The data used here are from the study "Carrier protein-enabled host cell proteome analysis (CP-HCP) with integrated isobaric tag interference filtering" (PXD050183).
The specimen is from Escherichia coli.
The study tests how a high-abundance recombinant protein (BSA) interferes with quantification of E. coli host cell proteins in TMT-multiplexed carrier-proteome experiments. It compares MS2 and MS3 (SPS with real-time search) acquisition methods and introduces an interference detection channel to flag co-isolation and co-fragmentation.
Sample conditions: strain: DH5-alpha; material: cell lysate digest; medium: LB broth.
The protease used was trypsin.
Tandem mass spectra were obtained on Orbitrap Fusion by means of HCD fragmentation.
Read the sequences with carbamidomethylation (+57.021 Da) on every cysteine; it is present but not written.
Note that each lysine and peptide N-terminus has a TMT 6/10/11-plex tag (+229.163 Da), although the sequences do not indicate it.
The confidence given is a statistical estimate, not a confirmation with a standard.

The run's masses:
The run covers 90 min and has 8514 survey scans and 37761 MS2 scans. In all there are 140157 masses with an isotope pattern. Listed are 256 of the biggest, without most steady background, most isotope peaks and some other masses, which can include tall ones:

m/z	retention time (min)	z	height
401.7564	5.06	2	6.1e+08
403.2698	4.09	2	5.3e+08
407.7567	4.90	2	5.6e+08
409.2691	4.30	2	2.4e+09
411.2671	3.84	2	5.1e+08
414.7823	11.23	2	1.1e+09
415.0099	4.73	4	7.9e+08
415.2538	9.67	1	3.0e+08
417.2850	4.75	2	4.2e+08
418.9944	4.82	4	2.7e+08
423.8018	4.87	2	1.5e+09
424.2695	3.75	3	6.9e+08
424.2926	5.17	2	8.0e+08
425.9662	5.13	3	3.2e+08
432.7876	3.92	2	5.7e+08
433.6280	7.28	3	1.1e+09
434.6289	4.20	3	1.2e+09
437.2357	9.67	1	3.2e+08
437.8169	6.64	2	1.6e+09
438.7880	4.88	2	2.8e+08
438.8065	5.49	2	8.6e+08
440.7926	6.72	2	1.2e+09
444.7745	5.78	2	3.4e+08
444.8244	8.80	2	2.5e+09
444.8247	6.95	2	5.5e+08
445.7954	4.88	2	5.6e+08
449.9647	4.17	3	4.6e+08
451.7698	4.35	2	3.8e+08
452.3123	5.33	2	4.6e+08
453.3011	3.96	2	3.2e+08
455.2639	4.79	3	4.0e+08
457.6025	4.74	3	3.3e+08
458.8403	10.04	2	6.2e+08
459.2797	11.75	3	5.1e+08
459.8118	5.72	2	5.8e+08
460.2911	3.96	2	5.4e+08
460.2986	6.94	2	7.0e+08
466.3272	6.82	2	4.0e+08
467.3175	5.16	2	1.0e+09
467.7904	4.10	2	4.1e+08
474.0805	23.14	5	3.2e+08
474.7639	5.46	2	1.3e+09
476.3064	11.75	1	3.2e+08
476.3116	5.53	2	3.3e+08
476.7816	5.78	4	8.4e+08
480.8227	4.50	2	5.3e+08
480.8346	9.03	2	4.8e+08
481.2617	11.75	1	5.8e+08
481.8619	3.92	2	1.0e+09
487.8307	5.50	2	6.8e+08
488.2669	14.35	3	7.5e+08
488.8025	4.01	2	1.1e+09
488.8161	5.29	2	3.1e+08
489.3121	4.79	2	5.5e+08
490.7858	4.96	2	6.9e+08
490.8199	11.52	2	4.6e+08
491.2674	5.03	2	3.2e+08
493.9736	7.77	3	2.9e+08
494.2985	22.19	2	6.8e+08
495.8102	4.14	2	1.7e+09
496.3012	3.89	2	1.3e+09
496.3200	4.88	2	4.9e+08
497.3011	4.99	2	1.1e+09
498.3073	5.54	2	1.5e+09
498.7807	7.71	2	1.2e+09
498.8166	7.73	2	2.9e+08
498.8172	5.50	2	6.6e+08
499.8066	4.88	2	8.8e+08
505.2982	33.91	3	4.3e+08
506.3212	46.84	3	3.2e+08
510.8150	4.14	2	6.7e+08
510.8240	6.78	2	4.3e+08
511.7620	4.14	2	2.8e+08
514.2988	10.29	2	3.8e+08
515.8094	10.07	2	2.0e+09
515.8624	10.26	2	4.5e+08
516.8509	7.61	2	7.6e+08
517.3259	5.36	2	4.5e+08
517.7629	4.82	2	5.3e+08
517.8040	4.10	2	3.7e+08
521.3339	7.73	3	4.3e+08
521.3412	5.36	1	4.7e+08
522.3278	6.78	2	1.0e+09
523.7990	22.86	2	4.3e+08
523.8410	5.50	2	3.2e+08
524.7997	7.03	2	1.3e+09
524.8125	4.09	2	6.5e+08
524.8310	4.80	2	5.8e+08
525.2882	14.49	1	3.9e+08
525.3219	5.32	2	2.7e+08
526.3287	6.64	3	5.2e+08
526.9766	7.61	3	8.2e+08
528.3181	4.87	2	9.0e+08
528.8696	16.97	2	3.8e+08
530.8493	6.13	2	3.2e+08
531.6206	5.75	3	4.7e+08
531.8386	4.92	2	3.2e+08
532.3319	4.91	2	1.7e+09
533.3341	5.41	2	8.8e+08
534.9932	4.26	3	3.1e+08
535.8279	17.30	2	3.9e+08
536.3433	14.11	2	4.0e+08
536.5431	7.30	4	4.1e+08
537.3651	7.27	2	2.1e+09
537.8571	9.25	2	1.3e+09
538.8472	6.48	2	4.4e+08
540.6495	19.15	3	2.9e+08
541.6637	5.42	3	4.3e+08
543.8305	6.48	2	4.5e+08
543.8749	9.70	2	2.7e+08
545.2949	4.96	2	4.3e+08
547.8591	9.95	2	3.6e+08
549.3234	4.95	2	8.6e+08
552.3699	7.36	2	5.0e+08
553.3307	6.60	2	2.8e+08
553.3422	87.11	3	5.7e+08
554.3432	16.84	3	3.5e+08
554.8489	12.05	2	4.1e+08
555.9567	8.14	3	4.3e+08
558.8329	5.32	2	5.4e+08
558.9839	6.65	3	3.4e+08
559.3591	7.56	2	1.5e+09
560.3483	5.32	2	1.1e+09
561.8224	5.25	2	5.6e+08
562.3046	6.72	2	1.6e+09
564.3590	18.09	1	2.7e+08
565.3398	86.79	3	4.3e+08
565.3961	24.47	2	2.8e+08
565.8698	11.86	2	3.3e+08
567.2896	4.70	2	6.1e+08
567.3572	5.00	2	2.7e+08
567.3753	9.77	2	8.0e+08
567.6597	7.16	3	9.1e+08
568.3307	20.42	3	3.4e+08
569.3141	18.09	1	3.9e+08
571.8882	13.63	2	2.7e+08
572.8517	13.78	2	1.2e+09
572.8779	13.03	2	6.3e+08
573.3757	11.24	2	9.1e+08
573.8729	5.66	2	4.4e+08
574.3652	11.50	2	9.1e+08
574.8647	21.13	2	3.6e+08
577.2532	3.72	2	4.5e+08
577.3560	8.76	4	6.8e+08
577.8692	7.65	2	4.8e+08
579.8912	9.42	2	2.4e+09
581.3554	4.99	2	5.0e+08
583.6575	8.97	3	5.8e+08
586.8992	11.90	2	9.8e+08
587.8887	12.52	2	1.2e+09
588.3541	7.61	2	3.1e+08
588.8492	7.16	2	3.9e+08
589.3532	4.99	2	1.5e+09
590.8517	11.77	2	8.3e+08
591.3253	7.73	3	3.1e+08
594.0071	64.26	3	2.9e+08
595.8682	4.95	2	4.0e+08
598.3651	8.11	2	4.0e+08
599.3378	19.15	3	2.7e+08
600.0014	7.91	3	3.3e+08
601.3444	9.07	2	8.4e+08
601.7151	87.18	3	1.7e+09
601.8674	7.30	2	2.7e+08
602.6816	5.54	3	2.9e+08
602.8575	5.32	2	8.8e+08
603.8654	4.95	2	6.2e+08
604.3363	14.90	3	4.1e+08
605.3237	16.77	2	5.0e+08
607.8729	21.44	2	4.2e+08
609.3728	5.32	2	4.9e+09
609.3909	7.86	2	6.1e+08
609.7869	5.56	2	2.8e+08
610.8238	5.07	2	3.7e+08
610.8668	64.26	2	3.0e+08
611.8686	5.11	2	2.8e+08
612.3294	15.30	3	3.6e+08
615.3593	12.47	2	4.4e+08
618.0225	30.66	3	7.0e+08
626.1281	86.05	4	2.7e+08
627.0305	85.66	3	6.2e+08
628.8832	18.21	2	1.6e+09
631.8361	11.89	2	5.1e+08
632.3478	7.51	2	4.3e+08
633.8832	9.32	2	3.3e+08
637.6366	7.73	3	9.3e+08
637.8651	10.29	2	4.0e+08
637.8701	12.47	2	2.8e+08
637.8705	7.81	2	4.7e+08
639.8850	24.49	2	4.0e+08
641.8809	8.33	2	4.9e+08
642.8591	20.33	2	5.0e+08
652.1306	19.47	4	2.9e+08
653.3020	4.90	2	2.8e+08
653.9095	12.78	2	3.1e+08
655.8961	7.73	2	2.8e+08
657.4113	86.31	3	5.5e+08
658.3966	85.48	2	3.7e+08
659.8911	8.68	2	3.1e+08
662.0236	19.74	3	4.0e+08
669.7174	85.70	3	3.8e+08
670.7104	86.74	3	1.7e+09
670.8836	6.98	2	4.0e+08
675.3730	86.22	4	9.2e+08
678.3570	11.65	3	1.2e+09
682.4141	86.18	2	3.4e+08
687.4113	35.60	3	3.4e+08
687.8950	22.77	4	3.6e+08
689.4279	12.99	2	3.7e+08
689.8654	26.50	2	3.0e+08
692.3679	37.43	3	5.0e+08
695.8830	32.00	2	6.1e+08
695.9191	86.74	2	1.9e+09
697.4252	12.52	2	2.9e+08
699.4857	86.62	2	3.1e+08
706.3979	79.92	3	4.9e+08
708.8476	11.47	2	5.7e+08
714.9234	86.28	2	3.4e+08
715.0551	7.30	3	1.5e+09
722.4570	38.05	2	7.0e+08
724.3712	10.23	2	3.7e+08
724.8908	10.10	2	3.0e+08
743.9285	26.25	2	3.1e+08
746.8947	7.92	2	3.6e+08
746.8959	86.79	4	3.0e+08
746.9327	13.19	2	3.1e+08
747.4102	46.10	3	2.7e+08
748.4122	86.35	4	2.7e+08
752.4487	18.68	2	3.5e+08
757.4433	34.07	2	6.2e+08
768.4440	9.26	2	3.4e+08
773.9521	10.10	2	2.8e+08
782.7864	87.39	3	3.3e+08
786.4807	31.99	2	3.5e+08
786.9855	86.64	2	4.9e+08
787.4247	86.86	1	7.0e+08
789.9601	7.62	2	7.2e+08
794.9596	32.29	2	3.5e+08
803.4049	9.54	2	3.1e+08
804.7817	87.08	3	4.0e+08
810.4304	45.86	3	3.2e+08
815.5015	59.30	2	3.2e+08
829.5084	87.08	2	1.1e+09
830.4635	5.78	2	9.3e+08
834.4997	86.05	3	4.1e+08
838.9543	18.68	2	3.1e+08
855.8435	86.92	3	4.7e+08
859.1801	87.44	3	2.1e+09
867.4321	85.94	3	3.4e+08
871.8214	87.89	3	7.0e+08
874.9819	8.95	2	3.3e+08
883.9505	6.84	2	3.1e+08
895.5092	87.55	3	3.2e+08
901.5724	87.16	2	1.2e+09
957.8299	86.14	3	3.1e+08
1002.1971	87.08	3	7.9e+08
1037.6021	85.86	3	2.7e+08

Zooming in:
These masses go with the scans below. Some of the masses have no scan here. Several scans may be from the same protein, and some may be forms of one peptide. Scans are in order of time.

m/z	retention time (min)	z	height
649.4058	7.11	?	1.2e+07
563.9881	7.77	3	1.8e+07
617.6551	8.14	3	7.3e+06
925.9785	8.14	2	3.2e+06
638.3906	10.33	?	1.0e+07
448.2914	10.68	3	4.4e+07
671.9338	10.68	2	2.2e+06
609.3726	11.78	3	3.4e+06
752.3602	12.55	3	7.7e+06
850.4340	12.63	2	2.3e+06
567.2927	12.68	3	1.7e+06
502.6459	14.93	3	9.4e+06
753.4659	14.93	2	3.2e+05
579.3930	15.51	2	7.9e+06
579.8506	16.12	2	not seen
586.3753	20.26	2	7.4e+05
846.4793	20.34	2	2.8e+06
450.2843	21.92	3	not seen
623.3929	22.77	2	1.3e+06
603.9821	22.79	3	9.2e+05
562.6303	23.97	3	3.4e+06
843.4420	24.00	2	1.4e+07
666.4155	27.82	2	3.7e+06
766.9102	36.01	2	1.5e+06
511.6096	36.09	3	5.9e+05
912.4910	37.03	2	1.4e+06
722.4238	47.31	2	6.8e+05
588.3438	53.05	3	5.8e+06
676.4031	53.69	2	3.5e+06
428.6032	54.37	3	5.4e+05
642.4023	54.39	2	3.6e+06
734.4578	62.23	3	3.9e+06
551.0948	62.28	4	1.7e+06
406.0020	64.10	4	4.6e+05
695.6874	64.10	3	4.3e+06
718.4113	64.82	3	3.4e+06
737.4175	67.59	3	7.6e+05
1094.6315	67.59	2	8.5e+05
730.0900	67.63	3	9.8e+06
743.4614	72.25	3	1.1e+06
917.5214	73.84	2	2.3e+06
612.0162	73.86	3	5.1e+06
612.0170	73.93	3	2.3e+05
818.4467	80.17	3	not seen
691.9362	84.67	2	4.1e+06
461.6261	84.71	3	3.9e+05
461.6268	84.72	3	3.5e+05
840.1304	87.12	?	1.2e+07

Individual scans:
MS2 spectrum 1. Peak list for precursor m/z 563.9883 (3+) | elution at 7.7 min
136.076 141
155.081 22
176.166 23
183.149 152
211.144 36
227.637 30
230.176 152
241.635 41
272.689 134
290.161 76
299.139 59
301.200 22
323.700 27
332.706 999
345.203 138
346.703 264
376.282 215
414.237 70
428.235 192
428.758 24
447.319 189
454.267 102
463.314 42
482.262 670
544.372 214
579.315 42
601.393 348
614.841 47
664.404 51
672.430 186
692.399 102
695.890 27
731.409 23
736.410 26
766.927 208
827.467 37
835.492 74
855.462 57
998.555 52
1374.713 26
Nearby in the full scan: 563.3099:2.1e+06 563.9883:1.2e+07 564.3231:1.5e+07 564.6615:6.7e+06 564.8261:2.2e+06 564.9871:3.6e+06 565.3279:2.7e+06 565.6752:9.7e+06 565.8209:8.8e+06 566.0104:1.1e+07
Possible identities:
  DHPIYYAGPAK	near certain
Labelled peaks: 136.076 -> imm Y, 155.081 -> GP internal, 241.635 -> b2^2, 272.689 -> y3^2, 290.161 -> b3^2, 301.200 -> y4^2, 345.203 -> b1, 346.703 -> b4^2, 376.282 -> y1, 428.235 -> b5^2, 447.319 -> y2, 454.267 -> a2, 482.262 -> b2, 544.372 -> y3, 579.315 -> b3, 601.393 -> y4, 664.404 -> a4, 672.430 -> y5, 692.399 -> b4, 827.467 -> a5, 835.492 -> y6, 855.462 -> b5, 998.555 -> y7

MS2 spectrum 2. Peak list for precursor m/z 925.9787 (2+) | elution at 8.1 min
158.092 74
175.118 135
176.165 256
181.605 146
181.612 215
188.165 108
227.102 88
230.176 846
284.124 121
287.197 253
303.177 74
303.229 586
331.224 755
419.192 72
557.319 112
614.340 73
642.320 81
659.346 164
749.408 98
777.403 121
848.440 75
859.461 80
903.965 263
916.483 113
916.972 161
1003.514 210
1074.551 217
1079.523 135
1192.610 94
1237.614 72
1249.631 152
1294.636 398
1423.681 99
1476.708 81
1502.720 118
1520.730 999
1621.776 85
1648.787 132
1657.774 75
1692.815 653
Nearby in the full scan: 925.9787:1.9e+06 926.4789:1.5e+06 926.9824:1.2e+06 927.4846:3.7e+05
Possible identities:
  TPEGYASGSLGPTTAGR	near certain
Labelled peaks: 158.092 -> y1-NH3, 175.118 -> y1, 227.102 -> PE internal, 284.124 -> PEG internal, 303.177 -> y3, 642.320 -> y7-NH3, 659.346 -> y7, 777.403 -> b5, 848.440 -> b6, 859.461 -> y9, 916.483 -> y10, 916.972 -> p-H2O^2, 1003.514 -> y11, 1074.551 -> y12, 1079.523 -> b9, 1192.610 -> b10, 1237.614 -> y13, 1249.631 -> b11, 1294.636 -> y14, 1423.681 -> y15, 1502.720 -> y16-H2O, 1520.730 -> y16

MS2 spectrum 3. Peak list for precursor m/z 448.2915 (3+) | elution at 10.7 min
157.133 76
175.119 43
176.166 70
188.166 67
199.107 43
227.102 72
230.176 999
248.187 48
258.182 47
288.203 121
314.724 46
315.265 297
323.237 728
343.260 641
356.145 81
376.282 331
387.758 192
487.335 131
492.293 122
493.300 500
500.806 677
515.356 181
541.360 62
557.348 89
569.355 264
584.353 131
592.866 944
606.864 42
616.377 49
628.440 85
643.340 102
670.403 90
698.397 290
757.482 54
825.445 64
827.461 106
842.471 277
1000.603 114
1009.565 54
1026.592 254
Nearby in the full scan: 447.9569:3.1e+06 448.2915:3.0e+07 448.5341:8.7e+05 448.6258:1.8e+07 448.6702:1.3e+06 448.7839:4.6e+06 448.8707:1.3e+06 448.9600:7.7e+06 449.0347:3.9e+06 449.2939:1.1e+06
Possible identities:
  IPEELRK	very likely
Labelled peaks: 199.107 -> PE-CO internal, 227.102 -> PE internal, 258.182 -> y2-NH3^2, 314.724 -> y3-NH3^2, 315.265 -> a1, 323.237 -> y3^2, 343.260 -> b1, 376.282 -> y1, 387.758 -> y4^2, 492.293 -> y6-NH3^2, 500.806 -> y6^2, 515.356 -> y2-NH3, 541.360 -> a3, 569.355 -> b3, 628.440 -> y3-NH3, 670.403 -> a4, 698.397 -> b4, 757.482 -> y4-NH3, 1000.603 -> y6

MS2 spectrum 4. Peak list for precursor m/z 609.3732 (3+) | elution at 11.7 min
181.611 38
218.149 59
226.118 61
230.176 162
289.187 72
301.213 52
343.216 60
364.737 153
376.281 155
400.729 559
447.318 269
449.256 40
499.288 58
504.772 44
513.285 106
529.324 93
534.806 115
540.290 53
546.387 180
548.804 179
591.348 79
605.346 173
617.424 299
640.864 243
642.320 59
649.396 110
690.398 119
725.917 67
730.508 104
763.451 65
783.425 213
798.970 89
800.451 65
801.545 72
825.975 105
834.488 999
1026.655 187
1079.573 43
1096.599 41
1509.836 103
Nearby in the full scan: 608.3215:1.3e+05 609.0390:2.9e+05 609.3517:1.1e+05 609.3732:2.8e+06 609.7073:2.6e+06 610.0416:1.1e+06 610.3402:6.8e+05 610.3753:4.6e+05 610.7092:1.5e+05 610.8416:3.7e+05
Possible identities:
  AIDRDPQAIAVAK	near certain
Labelled peaks: 226.118 -> PQ internal, 301.213 -> b1, 343.216 -> b4^2, 376.281 -> y1, 400.729 -> b5^2, 447.318 -> y2, 449.256 -> b6^2, 504.772 -> b7-NH3^2, 513.285 -> b7^2, 529.324 -> b3, 540.290 -> b8-NH3^2, 546.387 -> y3, 548.804 -> b8^2, 605.346 -> b9^2, 617.424 -> y4, 640.864 -> b10^2, 649.396 -> y10^2, 690.398 -> b11^2, 725.917 -> b12^2, 730.508 -> y5, 763.451 -> y12^2, 783.425 -> b5-NH3, 800.451 -> b5, 801.545 -> y6, 1026.655 -> y8, 1079.573 -> b8-NH3, 1096.599 -> b8

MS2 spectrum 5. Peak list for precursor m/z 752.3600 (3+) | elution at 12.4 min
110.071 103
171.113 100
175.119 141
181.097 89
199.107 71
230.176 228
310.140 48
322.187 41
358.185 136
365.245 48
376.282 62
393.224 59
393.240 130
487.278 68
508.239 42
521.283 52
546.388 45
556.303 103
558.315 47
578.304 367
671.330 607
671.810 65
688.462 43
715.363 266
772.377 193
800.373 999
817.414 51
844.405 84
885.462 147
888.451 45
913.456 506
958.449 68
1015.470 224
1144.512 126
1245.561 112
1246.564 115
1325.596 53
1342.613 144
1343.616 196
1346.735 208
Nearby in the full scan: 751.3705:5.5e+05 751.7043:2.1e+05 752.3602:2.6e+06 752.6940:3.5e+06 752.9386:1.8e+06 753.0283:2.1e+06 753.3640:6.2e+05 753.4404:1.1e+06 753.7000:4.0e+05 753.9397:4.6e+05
Possible identities:
  YYDELPTEGNEHGQAFR	near certain
Labelled peaks: 110.071 -> imm H, 171.113 -> PT-CO internal, 175.119 -> y1, 181.097 -> PT-H2O internal, 199.107 -> PT internal, 322.187 -> y2, 358.185 -> y6^2, 393.224 -> y3, 508.239 -> y9^2, 521.283 -> y4, 578.304 -> y5, 671.330 -> b3, 671.810 -> y12^2, 715.363 -> y6, 800.373 -> b4, 844.405 -> y7, 913.456 -> b5, 958.449 -> y8, 1015.470 -> y9, 1144.512 -> y10, 1245.561 -> y11, 1246.564 -> y11 13C, 1325.596 -> y12-NH3, 1342.613 -> y12, 1343.616 -> y12 13C

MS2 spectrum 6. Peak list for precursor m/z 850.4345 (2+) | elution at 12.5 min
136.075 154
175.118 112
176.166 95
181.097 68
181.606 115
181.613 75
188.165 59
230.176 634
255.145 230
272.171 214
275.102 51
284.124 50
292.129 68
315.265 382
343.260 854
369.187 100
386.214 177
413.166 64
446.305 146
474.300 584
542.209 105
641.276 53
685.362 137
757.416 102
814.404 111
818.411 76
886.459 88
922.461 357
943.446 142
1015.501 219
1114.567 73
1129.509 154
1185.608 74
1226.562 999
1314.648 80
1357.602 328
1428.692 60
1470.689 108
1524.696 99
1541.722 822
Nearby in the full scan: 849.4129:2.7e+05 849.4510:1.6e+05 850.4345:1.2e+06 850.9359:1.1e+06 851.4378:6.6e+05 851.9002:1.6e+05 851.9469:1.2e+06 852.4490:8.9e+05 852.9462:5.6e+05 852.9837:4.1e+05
Possible identities:
  LMPGEEEVAENPR	near certain
Labelled peaks: 175.118 -> y1, 255.145 -> y2-NH3, 272.171 -> y2, 284.124 -> PGE internal, 315.265 -> a1, 343.260 -> b1, 369.187 -> y3-NH3, 386.214 -> y3, 413.166 -> PGEE internal, 446.305 -> a2, 474.300 -> b2, 542.209 -> PGEEE internal, 641.276 -> PGEEEV internal, 685.362 -> y6, 757.416 -> b5, 814.404 -> y7, 886.459 -> b6, 943.446 -> y8, 1015.501 -> b7, 1114.567 -> b8, 1129.509 -> y10, 1185.608 -> b9, 1226.562 -> y11, 1314.648 -> b10, 1357.602 -> y12, 1428.692 -> b11

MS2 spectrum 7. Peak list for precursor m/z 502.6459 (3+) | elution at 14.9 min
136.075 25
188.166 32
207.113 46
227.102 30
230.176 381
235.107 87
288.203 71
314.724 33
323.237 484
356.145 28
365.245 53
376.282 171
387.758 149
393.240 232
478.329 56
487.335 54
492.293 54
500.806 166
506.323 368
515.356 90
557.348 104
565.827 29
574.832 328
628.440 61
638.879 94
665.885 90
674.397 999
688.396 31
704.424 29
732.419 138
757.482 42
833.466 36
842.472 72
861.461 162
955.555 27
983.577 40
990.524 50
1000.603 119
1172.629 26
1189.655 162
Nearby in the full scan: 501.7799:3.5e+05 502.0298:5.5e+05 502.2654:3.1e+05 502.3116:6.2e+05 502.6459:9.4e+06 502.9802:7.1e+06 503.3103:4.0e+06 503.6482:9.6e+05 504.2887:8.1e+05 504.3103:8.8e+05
Against scan 3, the neutral mass is about 163.06 Da heavier. Shared peaks include scan 3's y1, y3^2, y4^2, y6 and y6^2. Shifted by that mass: scan 3's b1 to 506.323 (b2 here), b3 to 732.419 (b4 here), b4 to 861.461 (b5 here).
Possible identities:
  YIPEELRK	near certain
Labelled peaks: 136.075 -> imm Y, 227.102 -> PE internal, 314.724 -> y3-NH3^2, 323.237 -> y3^2, 356.145 -> PEE internal, 365.245 -> a1, 376.282 -> y1, 387.758 -> y4^2, 393.240 -> b1, 478.329 -> a2, 492.293 -> y6-NH3^2, 500.806 -> y6^2, 506.323 -> b2, 515.356 -> y2-NH3, 557.348 -> y7^2, 565.827 -> b7^2, 628.440 -> y3-NH3, 704.424 -> a4, 732.419 -> b4, 757.482 -> y4-NH3, 833.466 -> a5, 861.461 -> b5, 983.577 -> y6-NH3, 1000.603 -> y6

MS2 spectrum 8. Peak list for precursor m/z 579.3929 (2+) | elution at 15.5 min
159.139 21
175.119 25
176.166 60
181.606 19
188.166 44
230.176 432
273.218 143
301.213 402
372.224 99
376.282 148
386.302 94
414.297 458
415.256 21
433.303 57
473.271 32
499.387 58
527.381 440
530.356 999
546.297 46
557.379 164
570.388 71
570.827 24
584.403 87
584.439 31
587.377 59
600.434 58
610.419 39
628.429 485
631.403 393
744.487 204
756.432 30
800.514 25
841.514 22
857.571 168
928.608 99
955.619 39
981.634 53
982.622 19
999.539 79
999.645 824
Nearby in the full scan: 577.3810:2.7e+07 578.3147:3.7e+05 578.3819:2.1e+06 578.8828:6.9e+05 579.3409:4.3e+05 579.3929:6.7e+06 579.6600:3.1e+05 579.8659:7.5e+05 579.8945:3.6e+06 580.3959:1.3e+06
Possible identities:
  ALLTPGK	near certain
Labelled peaks: 273.218 -> a1, 301.213 -> b1, 376.282 -> y1, 386.302 -> a2, 414.297 -> b2, 433.303 -> y2, 499.387 -> a3, 527.381 -> b3, 530.356 -> y3, 570.388 -> p-H2O^2, 600.434 -> a4, 610.419 -> b4-H2O, 628.429 -> b4, 631.403 -> y4, 744.487 -> y5, 857.571 -> y6

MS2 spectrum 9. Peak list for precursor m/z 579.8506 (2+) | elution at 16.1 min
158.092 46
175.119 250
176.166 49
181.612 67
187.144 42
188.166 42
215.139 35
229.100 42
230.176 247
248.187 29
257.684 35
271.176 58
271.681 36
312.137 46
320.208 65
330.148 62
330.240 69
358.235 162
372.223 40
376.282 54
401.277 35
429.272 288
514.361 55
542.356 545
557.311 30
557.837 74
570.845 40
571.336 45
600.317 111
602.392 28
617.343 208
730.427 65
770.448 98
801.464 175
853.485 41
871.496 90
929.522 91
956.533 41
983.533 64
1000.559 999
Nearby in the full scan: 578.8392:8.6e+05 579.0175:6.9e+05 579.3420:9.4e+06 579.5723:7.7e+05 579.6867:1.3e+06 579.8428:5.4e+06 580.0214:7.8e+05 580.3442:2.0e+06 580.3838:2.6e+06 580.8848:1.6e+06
Possible identities:
  QAIPMTLR	near certain
Labelled peaks: 158.092 -> y1-NH3, 175.119 -> y1, 187.144 -> TL-CO internal, 215.139 -> TL internal, 229.100 -> PM internal, 271.176 -> y2-NH3, 312.137 -> PMT-H2O internal, 330.148 -> PMT internal, 330.240 -> a1, 358.235 -> b1, 372.223 -> y3-NH3, 401.277 -> a2, 429.272 -> b2, 514.361 -> a3, 542.356 -> b3, 570.845 -> p-H2O^2, 571.336 -> p-NH3^2, 600.317 -> y5-NH3, 617.343 -> y5, 730.427 -> y6, 770.448 -> b5, 801.464 -> y7, 853.485 -> b6-H2O, 871.496 -> b6

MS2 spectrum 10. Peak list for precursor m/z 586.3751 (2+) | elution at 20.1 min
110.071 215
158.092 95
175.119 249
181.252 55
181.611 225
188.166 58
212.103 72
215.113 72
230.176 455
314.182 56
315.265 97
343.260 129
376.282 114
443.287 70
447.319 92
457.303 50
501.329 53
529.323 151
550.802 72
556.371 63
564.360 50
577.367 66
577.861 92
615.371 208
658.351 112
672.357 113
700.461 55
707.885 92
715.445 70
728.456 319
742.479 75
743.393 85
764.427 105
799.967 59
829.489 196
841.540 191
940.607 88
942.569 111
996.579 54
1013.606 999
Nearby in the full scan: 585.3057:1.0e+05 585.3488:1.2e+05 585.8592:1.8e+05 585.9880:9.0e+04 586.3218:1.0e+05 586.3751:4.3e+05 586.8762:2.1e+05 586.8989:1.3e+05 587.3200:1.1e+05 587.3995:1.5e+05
Possible identities:
  LNGTIIVGR	near certain
Labelled peaks: 158.092 -> y1-NH3, 175.119 -> y1, 215.113 -> y2-NH3, 314.182 -> y3-NH3, 315.265 -> a1, 343.260 -> b1, 457.303 -> b2, 577.367 -> p-H2O^2, 577.861 -> p-NH3^2, 615.371 -> b4, 700.461 -> a5, 715.445 -> y7, 728.456 -> b5, 829.489 -> y8, 841.540 -> b6, 940.607 -> b7

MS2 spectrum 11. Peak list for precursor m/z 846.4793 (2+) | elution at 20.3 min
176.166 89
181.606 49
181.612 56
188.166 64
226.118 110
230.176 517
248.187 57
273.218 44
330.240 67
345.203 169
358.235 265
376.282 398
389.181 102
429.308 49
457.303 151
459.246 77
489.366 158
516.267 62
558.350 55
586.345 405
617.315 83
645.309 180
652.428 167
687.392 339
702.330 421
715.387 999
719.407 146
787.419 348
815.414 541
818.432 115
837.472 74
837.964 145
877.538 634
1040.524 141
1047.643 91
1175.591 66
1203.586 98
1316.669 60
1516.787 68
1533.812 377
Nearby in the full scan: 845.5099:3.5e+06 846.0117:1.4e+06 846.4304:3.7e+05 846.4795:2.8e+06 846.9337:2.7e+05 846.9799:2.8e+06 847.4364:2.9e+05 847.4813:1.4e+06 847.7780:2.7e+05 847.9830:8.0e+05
Possible identities:
  DNGEGLPQYIK	near certain
Labelled peaks: 226.118 -> PQ internal, 345.203 -> b1, 376.282 -> y1, 459.246 -> b2, 489.366 -> y2, 516.267 -> b3, 617.315 -> a4, 645.309 -> b4, 652.428 -> y3, 702.330 -> b5, 787.419 -> a6, 815.414 -> b6, 837.472 -> p-H2O^2, 837.964 -> p-NH3^2, 877.538 -> y5, 1040.524 -> b8, 1047.643 -> y7, 1175.591 -> a9, 1203.586 -> b9, 1316.669 -> b10

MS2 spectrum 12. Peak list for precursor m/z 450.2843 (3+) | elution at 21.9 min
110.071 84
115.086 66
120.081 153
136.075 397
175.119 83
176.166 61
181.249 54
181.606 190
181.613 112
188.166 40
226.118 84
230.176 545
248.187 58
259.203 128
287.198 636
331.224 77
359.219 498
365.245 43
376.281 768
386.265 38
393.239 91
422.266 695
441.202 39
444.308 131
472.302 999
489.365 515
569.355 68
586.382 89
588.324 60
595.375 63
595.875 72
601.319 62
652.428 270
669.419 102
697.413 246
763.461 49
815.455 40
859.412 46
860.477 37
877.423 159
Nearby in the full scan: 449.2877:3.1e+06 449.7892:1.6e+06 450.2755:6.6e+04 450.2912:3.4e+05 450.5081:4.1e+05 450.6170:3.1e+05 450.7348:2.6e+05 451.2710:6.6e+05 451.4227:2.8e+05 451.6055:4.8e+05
Possible identities:
  ELPQYIK	near certain
Labelled peaks: 136.075 -> imm Y, 331.224 -> a1, 359.219 -> b1, 376.281 -> y1, 444.308 -> a2, 472.302 -> b2, 489.365 -> y2, 569.355 -> b3, 652.428 -> y3, 669.419 -> a4, 697.413 -> b4, 763.461 -> y4-NH3, 860.477 -> b5

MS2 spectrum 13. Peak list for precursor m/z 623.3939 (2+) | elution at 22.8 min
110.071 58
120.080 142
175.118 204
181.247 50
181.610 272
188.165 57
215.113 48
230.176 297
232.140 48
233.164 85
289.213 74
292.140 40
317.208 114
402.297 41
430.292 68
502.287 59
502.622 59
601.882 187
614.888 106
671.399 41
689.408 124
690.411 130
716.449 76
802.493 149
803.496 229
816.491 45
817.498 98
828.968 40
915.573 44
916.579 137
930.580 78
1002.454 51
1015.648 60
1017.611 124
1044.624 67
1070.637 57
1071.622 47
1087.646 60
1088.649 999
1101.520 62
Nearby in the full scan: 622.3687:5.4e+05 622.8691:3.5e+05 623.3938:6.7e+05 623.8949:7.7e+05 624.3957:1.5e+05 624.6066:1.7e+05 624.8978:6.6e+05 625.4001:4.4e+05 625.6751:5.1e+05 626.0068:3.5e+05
Possible identities:
  SLTGTIIVGR	near certain
Labelled peaks: 175.118 -> y1, 215.113 -> y2-NH3, 232.140 -> y2, 289.213 -> a1, 317.208 -> b1, 402.297 -> a2, 430.292 -> b2, 614.888 -> p-NH3^2, 671.399 -> b5-H2O, 689.408 -> b5, 802.493 -> b6, 816.491 -> y8, 915.573 -> b7

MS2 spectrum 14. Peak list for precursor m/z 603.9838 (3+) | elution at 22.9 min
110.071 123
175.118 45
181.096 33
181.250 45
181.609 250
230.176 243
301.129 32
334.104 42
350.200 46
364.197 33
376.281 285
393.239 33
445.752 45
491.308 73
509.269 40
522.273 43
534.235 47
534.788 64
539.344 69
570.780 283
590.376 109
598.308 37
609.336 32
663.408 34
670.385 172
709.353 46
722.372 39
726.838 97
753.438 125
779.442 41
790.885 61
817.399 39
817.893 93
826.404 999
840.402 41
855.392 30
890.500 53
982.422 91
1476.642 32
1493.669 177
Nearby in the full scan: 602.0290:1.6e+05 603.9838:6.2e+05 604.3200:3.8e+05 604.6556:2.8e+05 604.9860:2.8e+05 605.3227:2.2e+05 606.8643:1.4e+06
Possible identities:
  YSQNAPLDMYK + a sodium ion in place of a proton (+21.982 Da) (site open)	very likely
Labelled peaks: 376.281 -> y1, 393.239 -> b1, 509.269 -> y6^2, 539.344 -> y2, 598.308 -> p-NH3^3, 670.385 -> y3, 709.353 -> y10^2, 722.372 -> b4

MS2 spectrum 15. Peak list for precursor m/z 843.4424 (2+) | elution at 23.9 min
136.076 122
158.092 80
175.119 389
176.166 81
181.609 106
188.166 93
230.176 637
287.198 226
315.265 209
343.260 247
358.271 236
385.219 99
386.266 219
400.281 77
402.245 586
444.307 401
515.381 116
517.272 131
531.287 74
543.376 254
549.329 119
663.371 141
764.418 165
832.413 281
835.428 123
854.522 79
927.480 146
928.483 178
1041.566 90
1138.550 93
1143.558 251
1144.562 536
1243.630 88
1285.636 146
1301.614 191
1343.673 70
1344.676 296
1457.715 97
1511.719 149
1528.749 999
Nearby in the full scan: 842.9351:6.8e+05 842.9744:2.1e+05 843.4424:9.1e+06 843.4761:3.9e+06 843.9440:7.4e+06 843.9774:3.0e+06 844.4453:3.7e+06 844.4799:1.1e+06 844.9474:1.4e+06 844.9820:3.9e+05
Possible identities:
  GVYNTYIEDNLR	near certain
Labelled peaks: 136.076 -> imm Y, 158.092 -> y1-NH3, 175.119 -> y1, 358.271 -> a2, 385.219 -> y3-NH3, 386.266 -> b2, 402.245 -> y3, 517.272 -> y4, 549.329 -> b3, 663.371 -> b4, 764.418 -> b5, 927.480 -> b6

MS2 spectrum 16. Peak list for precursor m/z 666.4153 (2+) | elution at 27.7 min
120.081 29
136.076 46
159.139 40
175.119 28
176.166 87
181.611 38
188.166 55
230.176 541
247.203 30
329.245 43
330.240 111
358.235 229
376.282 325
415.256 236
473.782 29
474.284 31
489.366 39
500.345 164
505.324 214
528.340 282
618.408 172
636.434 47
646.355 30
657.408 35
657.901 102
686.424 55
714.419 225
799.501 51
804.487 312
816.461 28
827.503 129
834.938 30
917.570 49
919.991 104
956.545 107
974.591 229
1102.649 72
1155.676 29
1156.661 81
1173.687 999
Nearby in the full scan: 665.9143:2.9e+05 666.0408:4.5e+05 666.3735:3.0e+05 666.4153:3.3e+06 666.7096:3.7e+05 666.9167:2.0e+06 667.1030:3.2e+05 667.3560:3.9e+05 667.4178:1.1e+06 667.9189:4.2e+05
Possible identities:
  QGIWIEK	near certain
Labelled peaks: 330.240 -> a1, 358.235 -> b1, 376.282 -> y1, 415.256 -> b2, 500.345 -> a3, 505.324 -> y2, 528.340 -> b3, 618.408 -> y3, 657.408 -> p-H2O^2, 657.901 -> p-NH3^2, 686.424 -> a4, 714.419 -> b4, 804.487 -> y4, 827.503 -> b5, 917.570 -> y5, 956.545 -> b6, 974.591 -> y6

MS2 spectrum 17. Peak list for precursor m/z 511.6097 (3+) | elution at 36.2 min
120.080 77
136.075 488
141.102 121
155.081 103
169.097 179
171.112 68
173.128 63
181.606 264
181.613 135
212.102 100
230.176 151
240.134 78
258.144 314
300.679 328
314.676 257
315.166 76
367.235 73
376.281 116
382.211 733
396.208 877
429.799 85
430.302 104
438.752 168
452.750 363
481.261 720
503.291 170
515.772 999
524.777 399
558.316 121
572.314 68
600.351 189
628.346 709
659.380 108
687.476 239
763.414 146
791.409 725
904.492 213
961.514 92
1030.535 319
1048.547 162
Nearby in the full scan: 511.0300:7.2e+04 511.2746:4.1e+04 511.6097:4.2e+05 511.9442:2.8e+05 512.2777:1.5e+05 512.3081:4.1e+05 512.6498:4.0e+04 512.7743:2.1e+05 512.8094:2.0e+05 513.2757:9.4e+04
Possible identities:
  HGGFYLGSIGGPAA	near certain
Labelled peaks: 120.080 -> imm F, 136.075 -> imm Y, 141.102 -> PA-CO internal, 155.081 -> GP internal, 169.097 -> PA internal, 171.112 -> LG internal, 212.102 -> GGP internal, 240.134 -> y3-H2O, 258.144 -> y3, 314.676 -> b4^2, 315.166 -> y4, 367.235 -> b1, 396.208 -> b5^2, 452.750 -> b6^2, 481.261 -> b7^2, 515.772 -> b8-H2O^2, 524.777 -> b8^2, 600.351 -> a4, 628.346 -> b4, 763.414 -> a5, 791.409 -> b5, 904.492 -> b6, 961.514 -> b7, 1030.535 -> b8-H2O, 1048.547 -> b8

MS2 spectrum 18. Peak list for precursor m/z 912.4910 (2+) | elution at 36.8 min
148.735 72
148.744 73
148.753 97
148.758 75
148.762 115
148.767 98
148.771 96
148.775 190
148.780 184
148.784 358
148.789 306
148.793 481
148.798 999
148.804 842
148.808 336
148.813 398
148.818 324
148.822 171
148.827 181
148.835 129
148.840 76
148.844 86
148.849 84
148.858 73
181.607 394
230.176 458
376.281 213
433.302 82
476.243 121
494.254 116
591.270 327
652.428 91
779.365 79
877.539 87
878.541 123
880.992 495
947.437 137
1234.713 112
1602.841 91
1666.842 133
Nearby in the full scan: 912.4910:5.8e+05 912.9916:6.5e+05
Against scan 11, the neutral mass is about 132.02 Da heavier. The peaks in common include that scan's y1, y3 and y5. Shifted by that mass: that scan's b2 to 591.270 (b3 here), b6 to 947.437 (b7 here).
Possible identities:
  MDN[Deamidated]GEGLPQYIK	toss-up
Labelled peaks: 376.281 -> y1, 476.243 -> b2, 591.270 -> b3, 652.428 -> y3, 877.539 -> y5, 947.437 -> b7

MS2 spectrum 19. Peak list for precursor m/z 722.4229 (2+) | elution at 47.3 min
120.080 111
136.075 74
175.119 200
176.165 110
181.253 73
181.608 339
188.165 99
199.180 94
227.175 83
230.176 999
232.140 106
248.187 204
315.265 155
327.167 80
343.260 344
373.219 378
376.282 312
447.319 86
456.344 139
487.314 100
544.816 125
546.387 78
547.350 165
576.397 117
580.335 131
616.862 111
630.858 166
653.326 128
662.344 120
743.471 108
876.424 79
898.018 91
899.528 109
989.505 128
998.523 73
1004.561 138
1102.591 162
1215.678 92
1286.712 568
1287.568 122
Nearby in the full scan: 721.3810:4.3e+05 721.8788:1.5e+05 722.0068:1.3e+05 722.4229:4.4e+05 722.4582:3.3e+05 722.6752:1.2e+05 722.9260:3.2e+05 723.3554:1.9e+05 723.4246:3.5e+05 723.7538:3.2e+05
Possible identities:
  LILSQLGEEGR	toss-up
Labelled peaks: 175.119 -> y1, 232.140 -> y2, 315.265 -> a1, 343.260 -> b1, 456.344 -> b2

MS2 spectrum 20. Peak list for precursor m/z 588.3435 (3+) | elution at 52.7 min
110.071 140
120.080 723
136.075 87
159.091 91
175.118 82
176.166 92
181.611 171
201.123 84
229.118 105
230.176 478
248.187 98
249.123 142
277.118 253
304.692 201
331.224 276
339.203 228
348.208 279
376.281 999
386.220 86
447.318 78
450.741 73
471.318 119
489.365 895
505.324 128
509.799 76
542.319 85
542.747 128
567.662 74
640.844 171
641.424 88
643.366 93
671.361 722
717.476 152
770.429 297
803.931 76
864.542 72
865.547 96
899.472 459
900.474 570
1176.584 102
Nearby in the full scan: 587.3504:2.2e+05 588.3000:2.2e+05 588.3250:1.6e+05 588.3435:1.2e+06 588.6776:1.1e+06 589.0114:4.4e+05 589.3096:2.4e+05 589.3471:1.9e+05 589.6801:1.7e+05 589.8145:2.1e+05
Possible identities:
  TPGGEVEFEVIK	near certain
Labelled peaks: 120.080 -> imm F, 201.123 -> EV-CO internal, 229.118 -> EV internal, 331.224 -> b1, 376.281 -> y1, 489.365 -> y2, 542.319 -> b4, 643.366 -> a5, 671.361 -> b5, 717.476 -> y4, 770.429 -> b6, 864.542 -> y5, 899.472 -> b7

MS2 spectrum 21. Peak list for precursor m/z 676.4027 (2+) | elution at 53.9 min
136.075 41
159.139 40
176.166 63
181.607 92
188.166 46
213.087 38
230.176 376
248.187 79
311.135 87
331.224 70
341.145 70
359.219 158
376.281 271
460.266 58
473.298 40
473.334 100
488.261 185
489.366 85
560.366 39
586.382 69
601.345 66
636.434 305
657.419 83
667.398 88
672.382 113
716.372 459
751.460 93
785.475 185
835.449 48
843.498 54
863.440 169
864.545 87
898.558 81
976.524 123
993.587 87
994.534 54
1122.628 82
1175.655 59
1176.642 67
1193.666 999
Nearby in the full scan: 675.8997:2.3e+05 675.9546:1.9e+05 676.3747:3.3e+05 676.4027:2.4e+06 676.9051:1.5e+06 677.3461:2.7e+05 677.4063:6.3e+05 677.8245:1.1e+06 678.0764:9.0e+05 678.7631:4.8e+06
Possible identities:
  EELDFLK	very likely
Labelled peaks: 331.224 -> a1, 359.219 -> b1, 376.281 -> y1, 460.266 -> a2, 488.261 -> b2, 489.366 -> y2, 601.345 -> b3, 636.434 -> y3, 667.398 -> p-H2O^2, 716.372 -> b4, 751.460 -> y4, 835.449 -> a5, 863.440 -> b5, 864.545 -> y5, 976.524 -> b6, 993.587 -> y6

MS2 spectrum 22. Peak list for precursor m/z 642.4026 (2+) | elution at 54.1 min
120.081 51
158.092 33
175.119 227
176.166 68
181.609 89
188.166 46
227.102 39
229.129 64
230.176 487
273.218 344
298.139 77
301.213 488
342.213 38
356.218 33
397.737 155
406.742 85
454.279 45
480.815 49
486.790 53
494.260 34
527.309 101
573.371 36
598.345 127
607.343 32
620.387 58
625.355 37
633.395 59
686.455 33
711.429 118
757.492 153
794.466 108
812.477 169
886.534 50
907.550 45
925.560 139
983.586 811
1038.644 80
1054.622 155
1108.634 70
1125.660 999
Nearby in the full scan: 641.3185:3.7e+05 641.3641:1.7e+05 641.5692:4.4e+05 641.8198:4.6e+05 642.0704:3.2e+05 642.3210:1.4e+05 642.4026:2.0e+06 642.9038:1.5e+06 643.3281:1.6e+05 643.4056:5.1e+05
Possible identities:
  APEALTLLAR	near certain
Labelled peaks: 158.092 -> y1-NH3, 175.119 -> y1, 227.102 -> PE internal, 229.129 -> y2-NH3, 298.139 -> PEA internal, 301.213 -> b1, 342.213 -> y3-NH3, 527.309 -> b3, 573.371 -> y5, 598.345 -> b4, 625.355 -> PEALTL internal, 633.395 -> p-H2O^2, 686.455 -> y6, 711.429 -> b5, 757.492 -> y7, 794.466 -> b6-H2O, 812.477 -> b6, 886.534 -> y8, 907.550 -> b7-H2O, 925.560 -> b7, 983.586 -> y9, 1038.644 -> b8

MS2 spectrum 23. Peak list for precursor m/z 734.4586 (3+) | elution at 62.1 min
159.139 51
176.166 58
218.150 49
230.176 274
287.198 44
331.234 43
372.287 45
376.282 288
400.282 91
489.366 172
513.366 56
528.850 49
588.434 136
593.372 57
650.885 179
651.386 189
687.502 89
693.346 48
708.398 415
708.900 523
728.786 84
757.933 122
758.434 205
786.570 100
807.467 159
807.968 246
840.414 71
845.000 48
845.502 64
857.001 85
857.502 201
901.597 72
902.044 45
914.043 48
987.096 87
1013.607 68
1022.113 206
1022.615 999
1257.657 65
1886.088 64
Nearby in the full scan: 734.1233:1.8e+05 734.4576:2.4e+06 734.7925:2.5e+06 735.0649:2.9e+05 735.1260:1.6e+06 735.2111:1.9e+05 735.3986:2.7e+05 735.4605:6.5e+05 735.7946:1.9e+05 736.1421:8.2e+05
Possible identities:
  GLIGKEEDDVVVIK	near certain
Labelled peaks: 287.198 -> b1, 372.287 -> a2, 376.282 -> y1, 400.282 -> b2, 489.366 -> y2, 513.366 -> b3, 528.850 -> b6^2, 588.434 -> y3, 593.372 -> b7^2, 650.885 -> b8^2, 651.386 -> b8^2 13C, 687.502 -> y4, 708.398 -> b9^2, 708.900 -> b9^2 13C, 728.786 -> p-NH3^3, 757.933 -> b10^2, 758.434 -> b10^2 13C, 786.570 -> y5, 807.467 -> b11^2, 807.968 -> y10-NH3^2, 845.000 -> y11^2, 845.502 -> y11^2 13C, 857.001 -> b12^2, 901.597 -> y6

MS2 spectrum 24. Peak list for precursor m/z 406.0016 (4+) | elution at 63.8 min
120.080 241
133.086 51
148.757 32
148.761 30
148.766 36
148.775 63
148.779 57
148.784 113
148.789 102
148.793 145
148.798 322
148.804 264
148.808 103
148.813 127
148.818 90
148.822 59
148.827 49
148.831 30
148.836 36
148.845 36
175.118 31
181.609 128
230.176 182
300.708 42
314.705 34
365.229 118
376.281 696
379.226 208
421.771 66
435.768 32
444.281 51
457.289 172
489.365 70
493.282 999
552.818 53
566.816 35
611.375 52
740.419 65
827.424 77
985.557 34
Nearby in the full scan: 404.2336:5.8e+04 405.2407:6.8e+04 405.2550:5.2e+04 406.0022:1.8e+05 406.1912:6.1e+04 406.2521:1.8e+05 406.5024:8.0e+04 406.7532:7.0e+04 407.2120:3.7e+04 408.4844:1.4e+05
Against scan 21, the neutral mass is about 269.19 Da heavier. The peaks in common include scan 21's y1 and y2. Moved by the same mass: scan 21's b4 to 985.557 (b6 here).
Possible identities:
  LREELDFLK	near certain
Labelled peaks: 120.080 -> imm F, 314.705 -> b3^2, 376.281 -> y1, 379.226 -> b4^2, 435.768 -> b5^2, 489.365 -> y2, 493.282 -> b6^2, 552.818 -> y7-H2O^2, 566.816 -> b7^2, 611.375 -> b3-NH3, 740.419 -> b4-NH3, 985.557 -> b6

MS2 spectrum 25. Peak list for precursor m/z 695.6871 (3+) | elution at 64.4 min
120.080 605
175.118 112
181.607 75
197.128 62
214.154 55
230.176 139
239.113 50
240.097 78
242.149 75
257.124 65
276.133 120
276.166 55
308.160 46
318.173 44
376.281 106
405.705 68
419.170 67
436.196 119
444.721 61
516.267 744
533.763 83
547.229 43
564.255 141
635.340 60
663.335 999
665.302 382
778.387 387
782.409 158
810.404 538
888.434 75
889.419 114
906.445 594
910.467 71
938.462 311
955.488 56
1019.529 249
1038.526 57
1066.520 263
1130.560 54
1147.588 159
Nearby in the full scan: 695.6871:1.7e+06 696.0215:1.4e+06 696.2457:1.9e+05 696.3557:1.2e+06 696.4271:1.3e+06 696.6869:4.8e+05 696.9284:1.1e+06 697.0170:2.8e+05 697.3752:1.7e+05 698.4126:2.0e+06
Possible identities:
  GNDFFQQIQLTQCTR	near certain
Labelled peaks: 120.080 -> imm F, 175.118 -> y1, 214.154 -> QI-CO internal, 242.149 -> QI internal, 257.124 -> QQ internal, 276.133 -> FQ internal, 276.166 -> y2, 419.170 -> y3-NH3, 436.196 -> y3, 444.721 -> y7-H2O^2, 547.229 -> y4-NH3, 564.255 -> y4, 663.335 -> b4, 665.302 -> y5, 778.387 -> y6, 810.404 -> b5, 888.434 -> y7-H2O, 889.419 -> y7-NH3, 906.445 -> y7, 910.467 -> a6, 938.462 -> b6, 1019.529 -> y8, 1038.526 -> a7, 1066.520 -> b7, 1130.560 -> y9-NH3, 1147.588 -> y9

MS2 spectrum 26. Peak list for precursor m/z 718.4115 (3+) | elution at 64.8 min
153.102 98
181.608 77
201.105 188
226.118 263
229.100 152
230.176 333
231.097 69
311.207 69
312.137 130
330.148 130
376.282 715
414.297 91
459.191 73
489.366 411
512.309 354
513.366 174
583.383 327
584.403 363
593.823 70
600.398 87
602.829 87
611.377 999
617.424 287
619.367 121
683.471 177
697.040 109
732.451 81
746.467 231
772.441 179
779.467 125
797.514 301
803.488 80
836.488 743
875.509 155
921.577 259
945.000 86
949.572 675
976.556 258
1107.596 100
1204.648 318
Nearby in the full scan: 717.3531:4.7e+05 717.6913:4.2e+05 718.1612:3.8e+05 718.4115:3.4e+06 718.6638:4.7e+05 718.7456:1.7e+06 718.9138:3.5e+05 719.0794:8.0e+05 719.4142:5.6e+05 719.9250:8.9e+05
Possible identities:
  GPQVPAGLPMTEEQLK	near certain
Labelled peaks: 201.105 -> PM-CO internal, 226.118 -> PQ internal, 229.100 -> PM internal, 231.097 -> TE internal, 312.137 -> PMT-H2O internal, 330.148 -> PMT internal, 376.282 -> y1, 459.191 -> PMTE internal, 489.366 -> y2, 512.309 -> b3, 583.383 -> a4, 593.823 -> y8-H2O^2, 600.398 -> y3-NH3, 602.829 -> y8^2, 611.377 -> b4, 617.424 -> y3, 746.467 -> y4, 779.467 -> b6, 836.488 -> b7, 875.509 -> y5, 921.577 -> a8, 949.572 -> b8, 976.556 -> y6, 1107.596 -> y7, 1204.648 -> y8

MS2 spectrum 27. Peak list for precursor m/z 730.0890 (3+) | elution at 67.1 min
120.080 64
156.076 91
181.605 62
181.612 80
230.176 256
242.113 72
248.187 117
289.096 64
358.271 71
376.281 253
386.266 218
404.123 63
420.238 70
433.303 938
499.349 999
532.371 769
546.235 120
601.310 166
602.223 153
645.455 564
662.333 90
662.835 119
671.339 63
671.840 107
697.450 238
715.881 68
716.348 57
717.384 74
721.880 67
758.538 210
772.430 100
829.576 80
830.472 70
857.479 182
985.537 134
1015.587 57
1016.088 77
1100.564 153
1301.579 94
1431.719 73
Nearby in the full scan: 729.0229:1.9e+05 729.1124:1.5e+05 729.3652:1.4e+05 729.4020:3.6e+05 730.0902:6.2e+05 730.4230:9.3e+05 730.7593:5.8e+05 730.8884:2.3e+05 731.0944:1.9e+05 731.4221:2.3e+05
Possible identities:
  GVLPTCQDTGTAIIVGK	near certain
Labelled peaks: 358.271 -> a2, 376.281 -> y1, 386.266 -> b2, 433.303 -> y2, 499.349 -> b3, 532.371 -> y3, 645.455 -> y4, 697.450 -> b5, 758.538 -> y5, 829.576 -> y6, 857.479 -> b6, 985.537 -> b7, 1100.564 -> b8

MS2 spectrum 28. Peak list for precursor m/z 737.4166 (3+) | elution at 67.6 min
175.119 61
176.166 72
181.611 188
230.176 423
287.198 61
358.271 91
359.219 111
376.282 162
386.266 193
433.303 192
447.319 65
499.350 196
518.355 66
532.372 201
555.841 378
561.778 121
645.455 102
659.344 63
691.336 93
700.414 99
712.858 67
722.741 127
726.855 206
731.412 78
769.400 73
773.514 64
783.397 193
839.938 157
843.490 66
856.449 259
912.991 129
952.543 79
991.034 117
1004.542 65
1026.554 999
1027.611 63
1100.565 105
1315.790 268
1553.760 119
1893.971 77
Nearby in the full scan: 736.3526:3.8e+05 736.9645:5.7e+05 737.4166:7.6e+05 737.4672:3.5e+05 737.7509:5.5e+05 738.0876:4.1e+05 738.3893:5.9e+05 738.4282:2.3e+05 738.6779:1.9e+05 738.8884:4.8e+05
Possible identities: not identified

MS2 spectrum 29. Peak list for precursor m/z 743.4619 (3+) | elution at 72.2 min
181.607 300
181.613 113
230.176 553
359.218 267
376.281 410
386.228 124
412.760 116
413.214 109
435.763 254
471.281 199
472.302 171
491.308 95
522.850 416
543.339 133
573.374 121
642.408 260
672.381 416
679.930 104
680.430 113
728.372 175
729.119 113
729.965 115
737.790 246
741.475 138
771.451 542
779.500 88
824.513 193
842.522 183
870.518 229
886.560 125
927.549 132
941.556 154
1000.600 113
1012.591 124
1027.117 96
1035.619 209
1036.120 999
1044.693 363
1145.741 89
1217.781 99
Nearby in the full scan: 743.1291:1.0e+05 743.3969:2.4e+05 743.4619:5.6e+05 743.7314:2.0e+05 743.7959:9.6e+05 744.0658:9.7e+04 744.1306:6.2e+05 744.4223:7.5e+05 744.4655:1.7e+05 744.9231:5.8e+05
Possible identities:
  ELAEVVAAATPVKDK	near certain
Labelled peaks: 359.218 -> b1, 376.281 -> y1, 472.302 -> b2, 491.308 -> y2, 522.850 -> y5^2, 543.339 -> b3, 573.374 -> y6^2, 672.381 -> b4, 679.930 -> y9^2, 680.430 -> y9^2 13C, 737.790 -> p-NH3^3, 771.451 -> b5, 842.522 -> a6, 870.518 -> b6, 941.556 -> b7, 1012.591 -> b8, 1044.693 -> y5, 1145.741 -> y6

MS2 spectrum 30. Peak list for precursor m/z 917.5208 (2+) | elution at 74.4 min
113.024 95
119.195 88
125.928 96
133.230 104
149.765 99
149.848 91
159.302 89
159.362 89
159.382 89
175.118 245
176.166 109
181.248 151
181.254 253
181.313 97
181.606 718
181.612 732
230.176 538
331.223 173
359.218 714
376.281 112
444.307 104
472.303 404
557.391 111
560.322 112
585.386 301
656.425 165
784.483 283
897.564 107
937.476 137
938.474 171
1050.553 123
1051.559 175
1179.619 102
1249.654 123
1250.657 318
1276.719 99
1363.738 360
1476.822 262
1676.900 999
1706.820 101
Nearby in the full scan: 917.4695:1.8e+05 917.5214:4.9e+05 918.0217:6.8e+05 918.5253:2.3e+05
Possible identities:
  EILAQLSQYPVSTR	near certain
Labelled peaks: 175.118 -> y1, 331.223 -> a1, 359.218 -> b1, 444.307 -> a2, 472.303 -> b2, 557.391 -> a3, 585.386 -> b3, 656.425 -> b4, 784.483 -> b5, 897.564 -> b6, 937.476 -> y8, 1050.553 -> y9, 1249.654 -> y11

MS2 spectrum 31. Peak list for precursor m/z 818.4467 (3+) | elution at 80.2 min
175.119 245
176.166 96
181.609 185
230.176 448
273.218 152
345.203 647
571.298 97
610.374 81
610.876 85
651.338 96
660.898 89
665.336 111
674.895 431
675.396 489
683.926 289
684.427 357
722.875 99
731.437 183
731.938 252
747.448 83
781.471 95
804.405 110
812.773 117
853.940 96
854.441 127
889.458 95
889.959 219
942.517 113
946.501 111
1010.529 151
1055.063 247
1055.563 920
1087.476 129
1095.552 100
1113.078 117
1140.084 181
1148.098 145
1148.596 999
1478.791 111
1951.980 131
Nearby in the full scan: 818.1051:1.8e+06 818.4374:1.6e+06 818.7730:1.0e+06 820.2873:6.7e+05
Possible identities:
  DPEASENDKYVALQFLR	near certain
Labelled peaks: 175.119 -> y1, 345.203 -> b1, 571.298 -> b3, 683.926 -> y9^2, 684.427 -> y9^2 13C, 722.875 -> b9^2, 747.448 -> y6, 804.405 -> b10^2, 812.773 -> p-NH3^3, 853.940 -> b11^2, 854.441 -> b11^2 13C, 889.458 -> b12^2, 1055.063 -> y16^2, 1087.476 -> b8, 1140.084 -> b16^2

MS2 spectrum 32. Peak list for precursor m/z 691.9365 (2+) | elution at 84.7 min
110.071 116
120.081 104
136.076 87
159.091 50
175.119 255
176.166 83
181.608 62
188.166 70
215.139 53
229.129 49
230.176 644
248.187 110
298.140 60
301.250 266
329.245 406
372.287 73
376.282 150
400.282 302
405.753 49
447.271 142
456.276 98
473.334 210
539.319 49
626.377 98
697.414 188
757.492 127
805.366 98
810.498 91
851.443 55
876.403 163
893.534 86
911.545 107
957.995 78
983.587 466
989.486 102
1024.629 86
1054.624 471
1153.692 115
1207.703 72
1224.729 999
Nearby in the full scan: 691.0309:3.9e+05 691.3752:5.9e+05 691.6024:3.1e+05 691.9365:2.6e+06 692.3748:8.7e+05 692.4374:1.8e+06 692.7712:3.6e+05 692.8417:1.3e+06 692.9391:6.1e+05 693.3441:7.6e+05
Against scan 22, this peptide measures about 99.07 Da heavier. Shared peaks include that scan's y1, y7 and y9. Moved by the same mass: that scan's b1 to 400.282 (b2 here), b3 to 626.377 (b4 here), b4 to 697.414 (b5 here), b5 to 810.498 (b6 here), b6 to 911.545 (b7 here).
Possible identities:
  VAPEALTLLAR	near certain
Labelled peaks: 175.119 -> y1, 215.139 -> LT internal, 229.129 -> y2-NH3, 298.140 -> APE internal, 301.250 -> a1, 329.245 -> b1, 372.287 -> a2, 400.282 -> b2, 626.377 -> b4, 697.414 -> b5, 757.492 -> y7, 810.498 -> b6, 893.534 -> b7-H2O, 911.545 -> b7, 983.587 -> y9, 1024.629 -> b8, 1054.624 -> y10

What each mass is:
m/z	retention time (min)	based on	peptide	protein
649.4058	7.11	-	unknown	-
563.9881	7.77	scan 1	DHPIYYAGPAK	fumA (or a close relative)
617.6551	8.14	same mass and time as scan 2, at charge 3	TPEGYASGSLGPTTAGR	fumA
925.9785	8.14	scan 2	TPEGYASGSLGPTTAGR	fumA
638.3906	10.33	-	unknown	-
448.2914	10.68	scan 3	IPEELRK	fumA
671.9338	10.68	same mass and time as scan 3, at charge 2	IPEELRK	fumA
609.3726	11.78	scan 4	AIDRDPQAIAVAK	rsmH
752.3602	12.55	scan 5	YYDELPTEGNEHGQAFR	fumA (or a close relative)
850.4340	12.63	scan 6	LMPGEEEVAENPR	rsmH
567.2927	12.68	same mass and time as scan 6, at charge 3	LMPGEEEVAENPR	rsmH
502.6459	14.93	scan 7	YIPEELRK	fumA
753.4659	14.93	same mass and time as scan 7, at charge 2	YIPEELRK	fumA
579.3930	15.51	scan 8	ALLTPGK	fumA (or a close relative)
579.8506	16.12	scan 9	QAIPMTLR	greA
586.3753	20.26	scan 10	LNGTIIVGR	fumA
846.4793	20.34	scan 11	DNGEGLPQYIK	fumA
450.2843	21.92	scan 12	ELPQYIK	a variant or close relative of fumA
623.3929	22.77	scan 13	SLTGTIIVGR	a variant or close relative of fumA
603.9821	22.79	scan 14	YSQNAPLDMYK and a sodium ion in place of a proton (+21.982 Da), position not fixed by the fragments	fumA
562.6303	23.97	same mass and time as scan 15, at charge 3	GVYNTYIEDNLR	fumA (or a close relative)
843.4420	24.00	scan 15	GVYNTYIEDNLR	fumA (or a close relative)
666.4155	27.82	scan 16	QGIWIEK	fumA
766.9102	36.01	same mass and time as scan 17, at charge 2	HGGFYLGSIGGPAA	fumA (or a close relative)
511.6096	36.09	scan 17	HGGFYLGSIGGPAA	fumA (or a close relative)
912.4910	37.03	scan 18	MDN[Deamidated]GEGLPQYIK (uncertain)	fumA, if the peptide is right
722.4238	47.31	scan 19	LILSQLGEEGR (only a guess)	rsmH, if the peptide is right
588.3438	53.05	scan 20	TPGGEVEFEVIK	greA
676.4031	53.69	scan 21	EELDFLK	greA
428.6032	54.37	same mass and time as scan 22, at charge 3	APEALTLLAR	fumA
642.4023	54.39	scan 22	APEALTLLAR	fumA
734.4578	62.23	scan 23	GLIGKEEDDVVVIK	greA
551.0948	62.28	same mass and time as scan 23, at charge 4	GLIGKEEDDVVVIK	greA
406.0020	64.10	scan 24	LREELDFLK	greA
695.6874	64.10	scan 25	GNDFFQQIQLTQCTR	fumA
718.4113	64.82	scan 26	GPQVPAGLPMTEEQLK	rsmH
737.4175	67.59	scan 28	unknown	-
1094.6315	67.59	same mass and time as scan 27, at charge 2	GVLPTCQDTGTAIIVGK	fumA (or a close relative)
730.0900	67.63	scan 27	GVLPTCQDTGTAIIVGK	fumA (or a close relative)
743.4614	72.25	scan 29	ELAEVVAAATPVKDK	rsmH
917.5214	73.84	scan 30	EILAQLSQYPVSTR	fumA (or a close relative)
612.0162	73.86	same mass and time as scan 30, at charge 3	EILAQLSQYPVSTR	fumA (or a close relative)
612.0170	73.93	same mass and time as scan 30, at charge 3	EILAQLSQYPVSTR	fumA (or a close relative)
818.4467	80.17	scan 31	DPEASENDKYVALQFLR	fumA (or a close relative)
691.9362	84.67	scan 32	VAPEALTLLAR	fumA
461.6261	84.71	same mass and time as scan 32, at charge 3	VAPEALTLLAR	fumA
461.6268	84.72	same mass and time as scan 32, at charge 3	VAPEALTLLAR	fumA
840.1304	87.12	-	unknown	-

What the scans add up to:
- Scans 1, 2, 3, 5, 7, 8, 10, 11, 12, 13, 14, 15, 16, 17, 22, 25, 27, 30, 31 and 32: 20 peptides of Fumarate hydratase class I, aerobic (fumA, Q8X4P8) or of its close relatives. Scan 18 may belong here too.
- Scans 4, 6, 26 and 29: 4 peptides of Ribosomal RNA small subunit methyltransferase H (rsmH, P60391). These scans cover residues 53-65, 182-196, 259-274 and 287-299 of its 313 residues. Scan 19 may belong here too.
- Scans 9, 20, 21, 23 and 24: 5 peptides of Transcription elongation factor GreA (greA, P0A6W7). These scans cover residues 2-9, 14-22 and 129-154 of its 158 residues.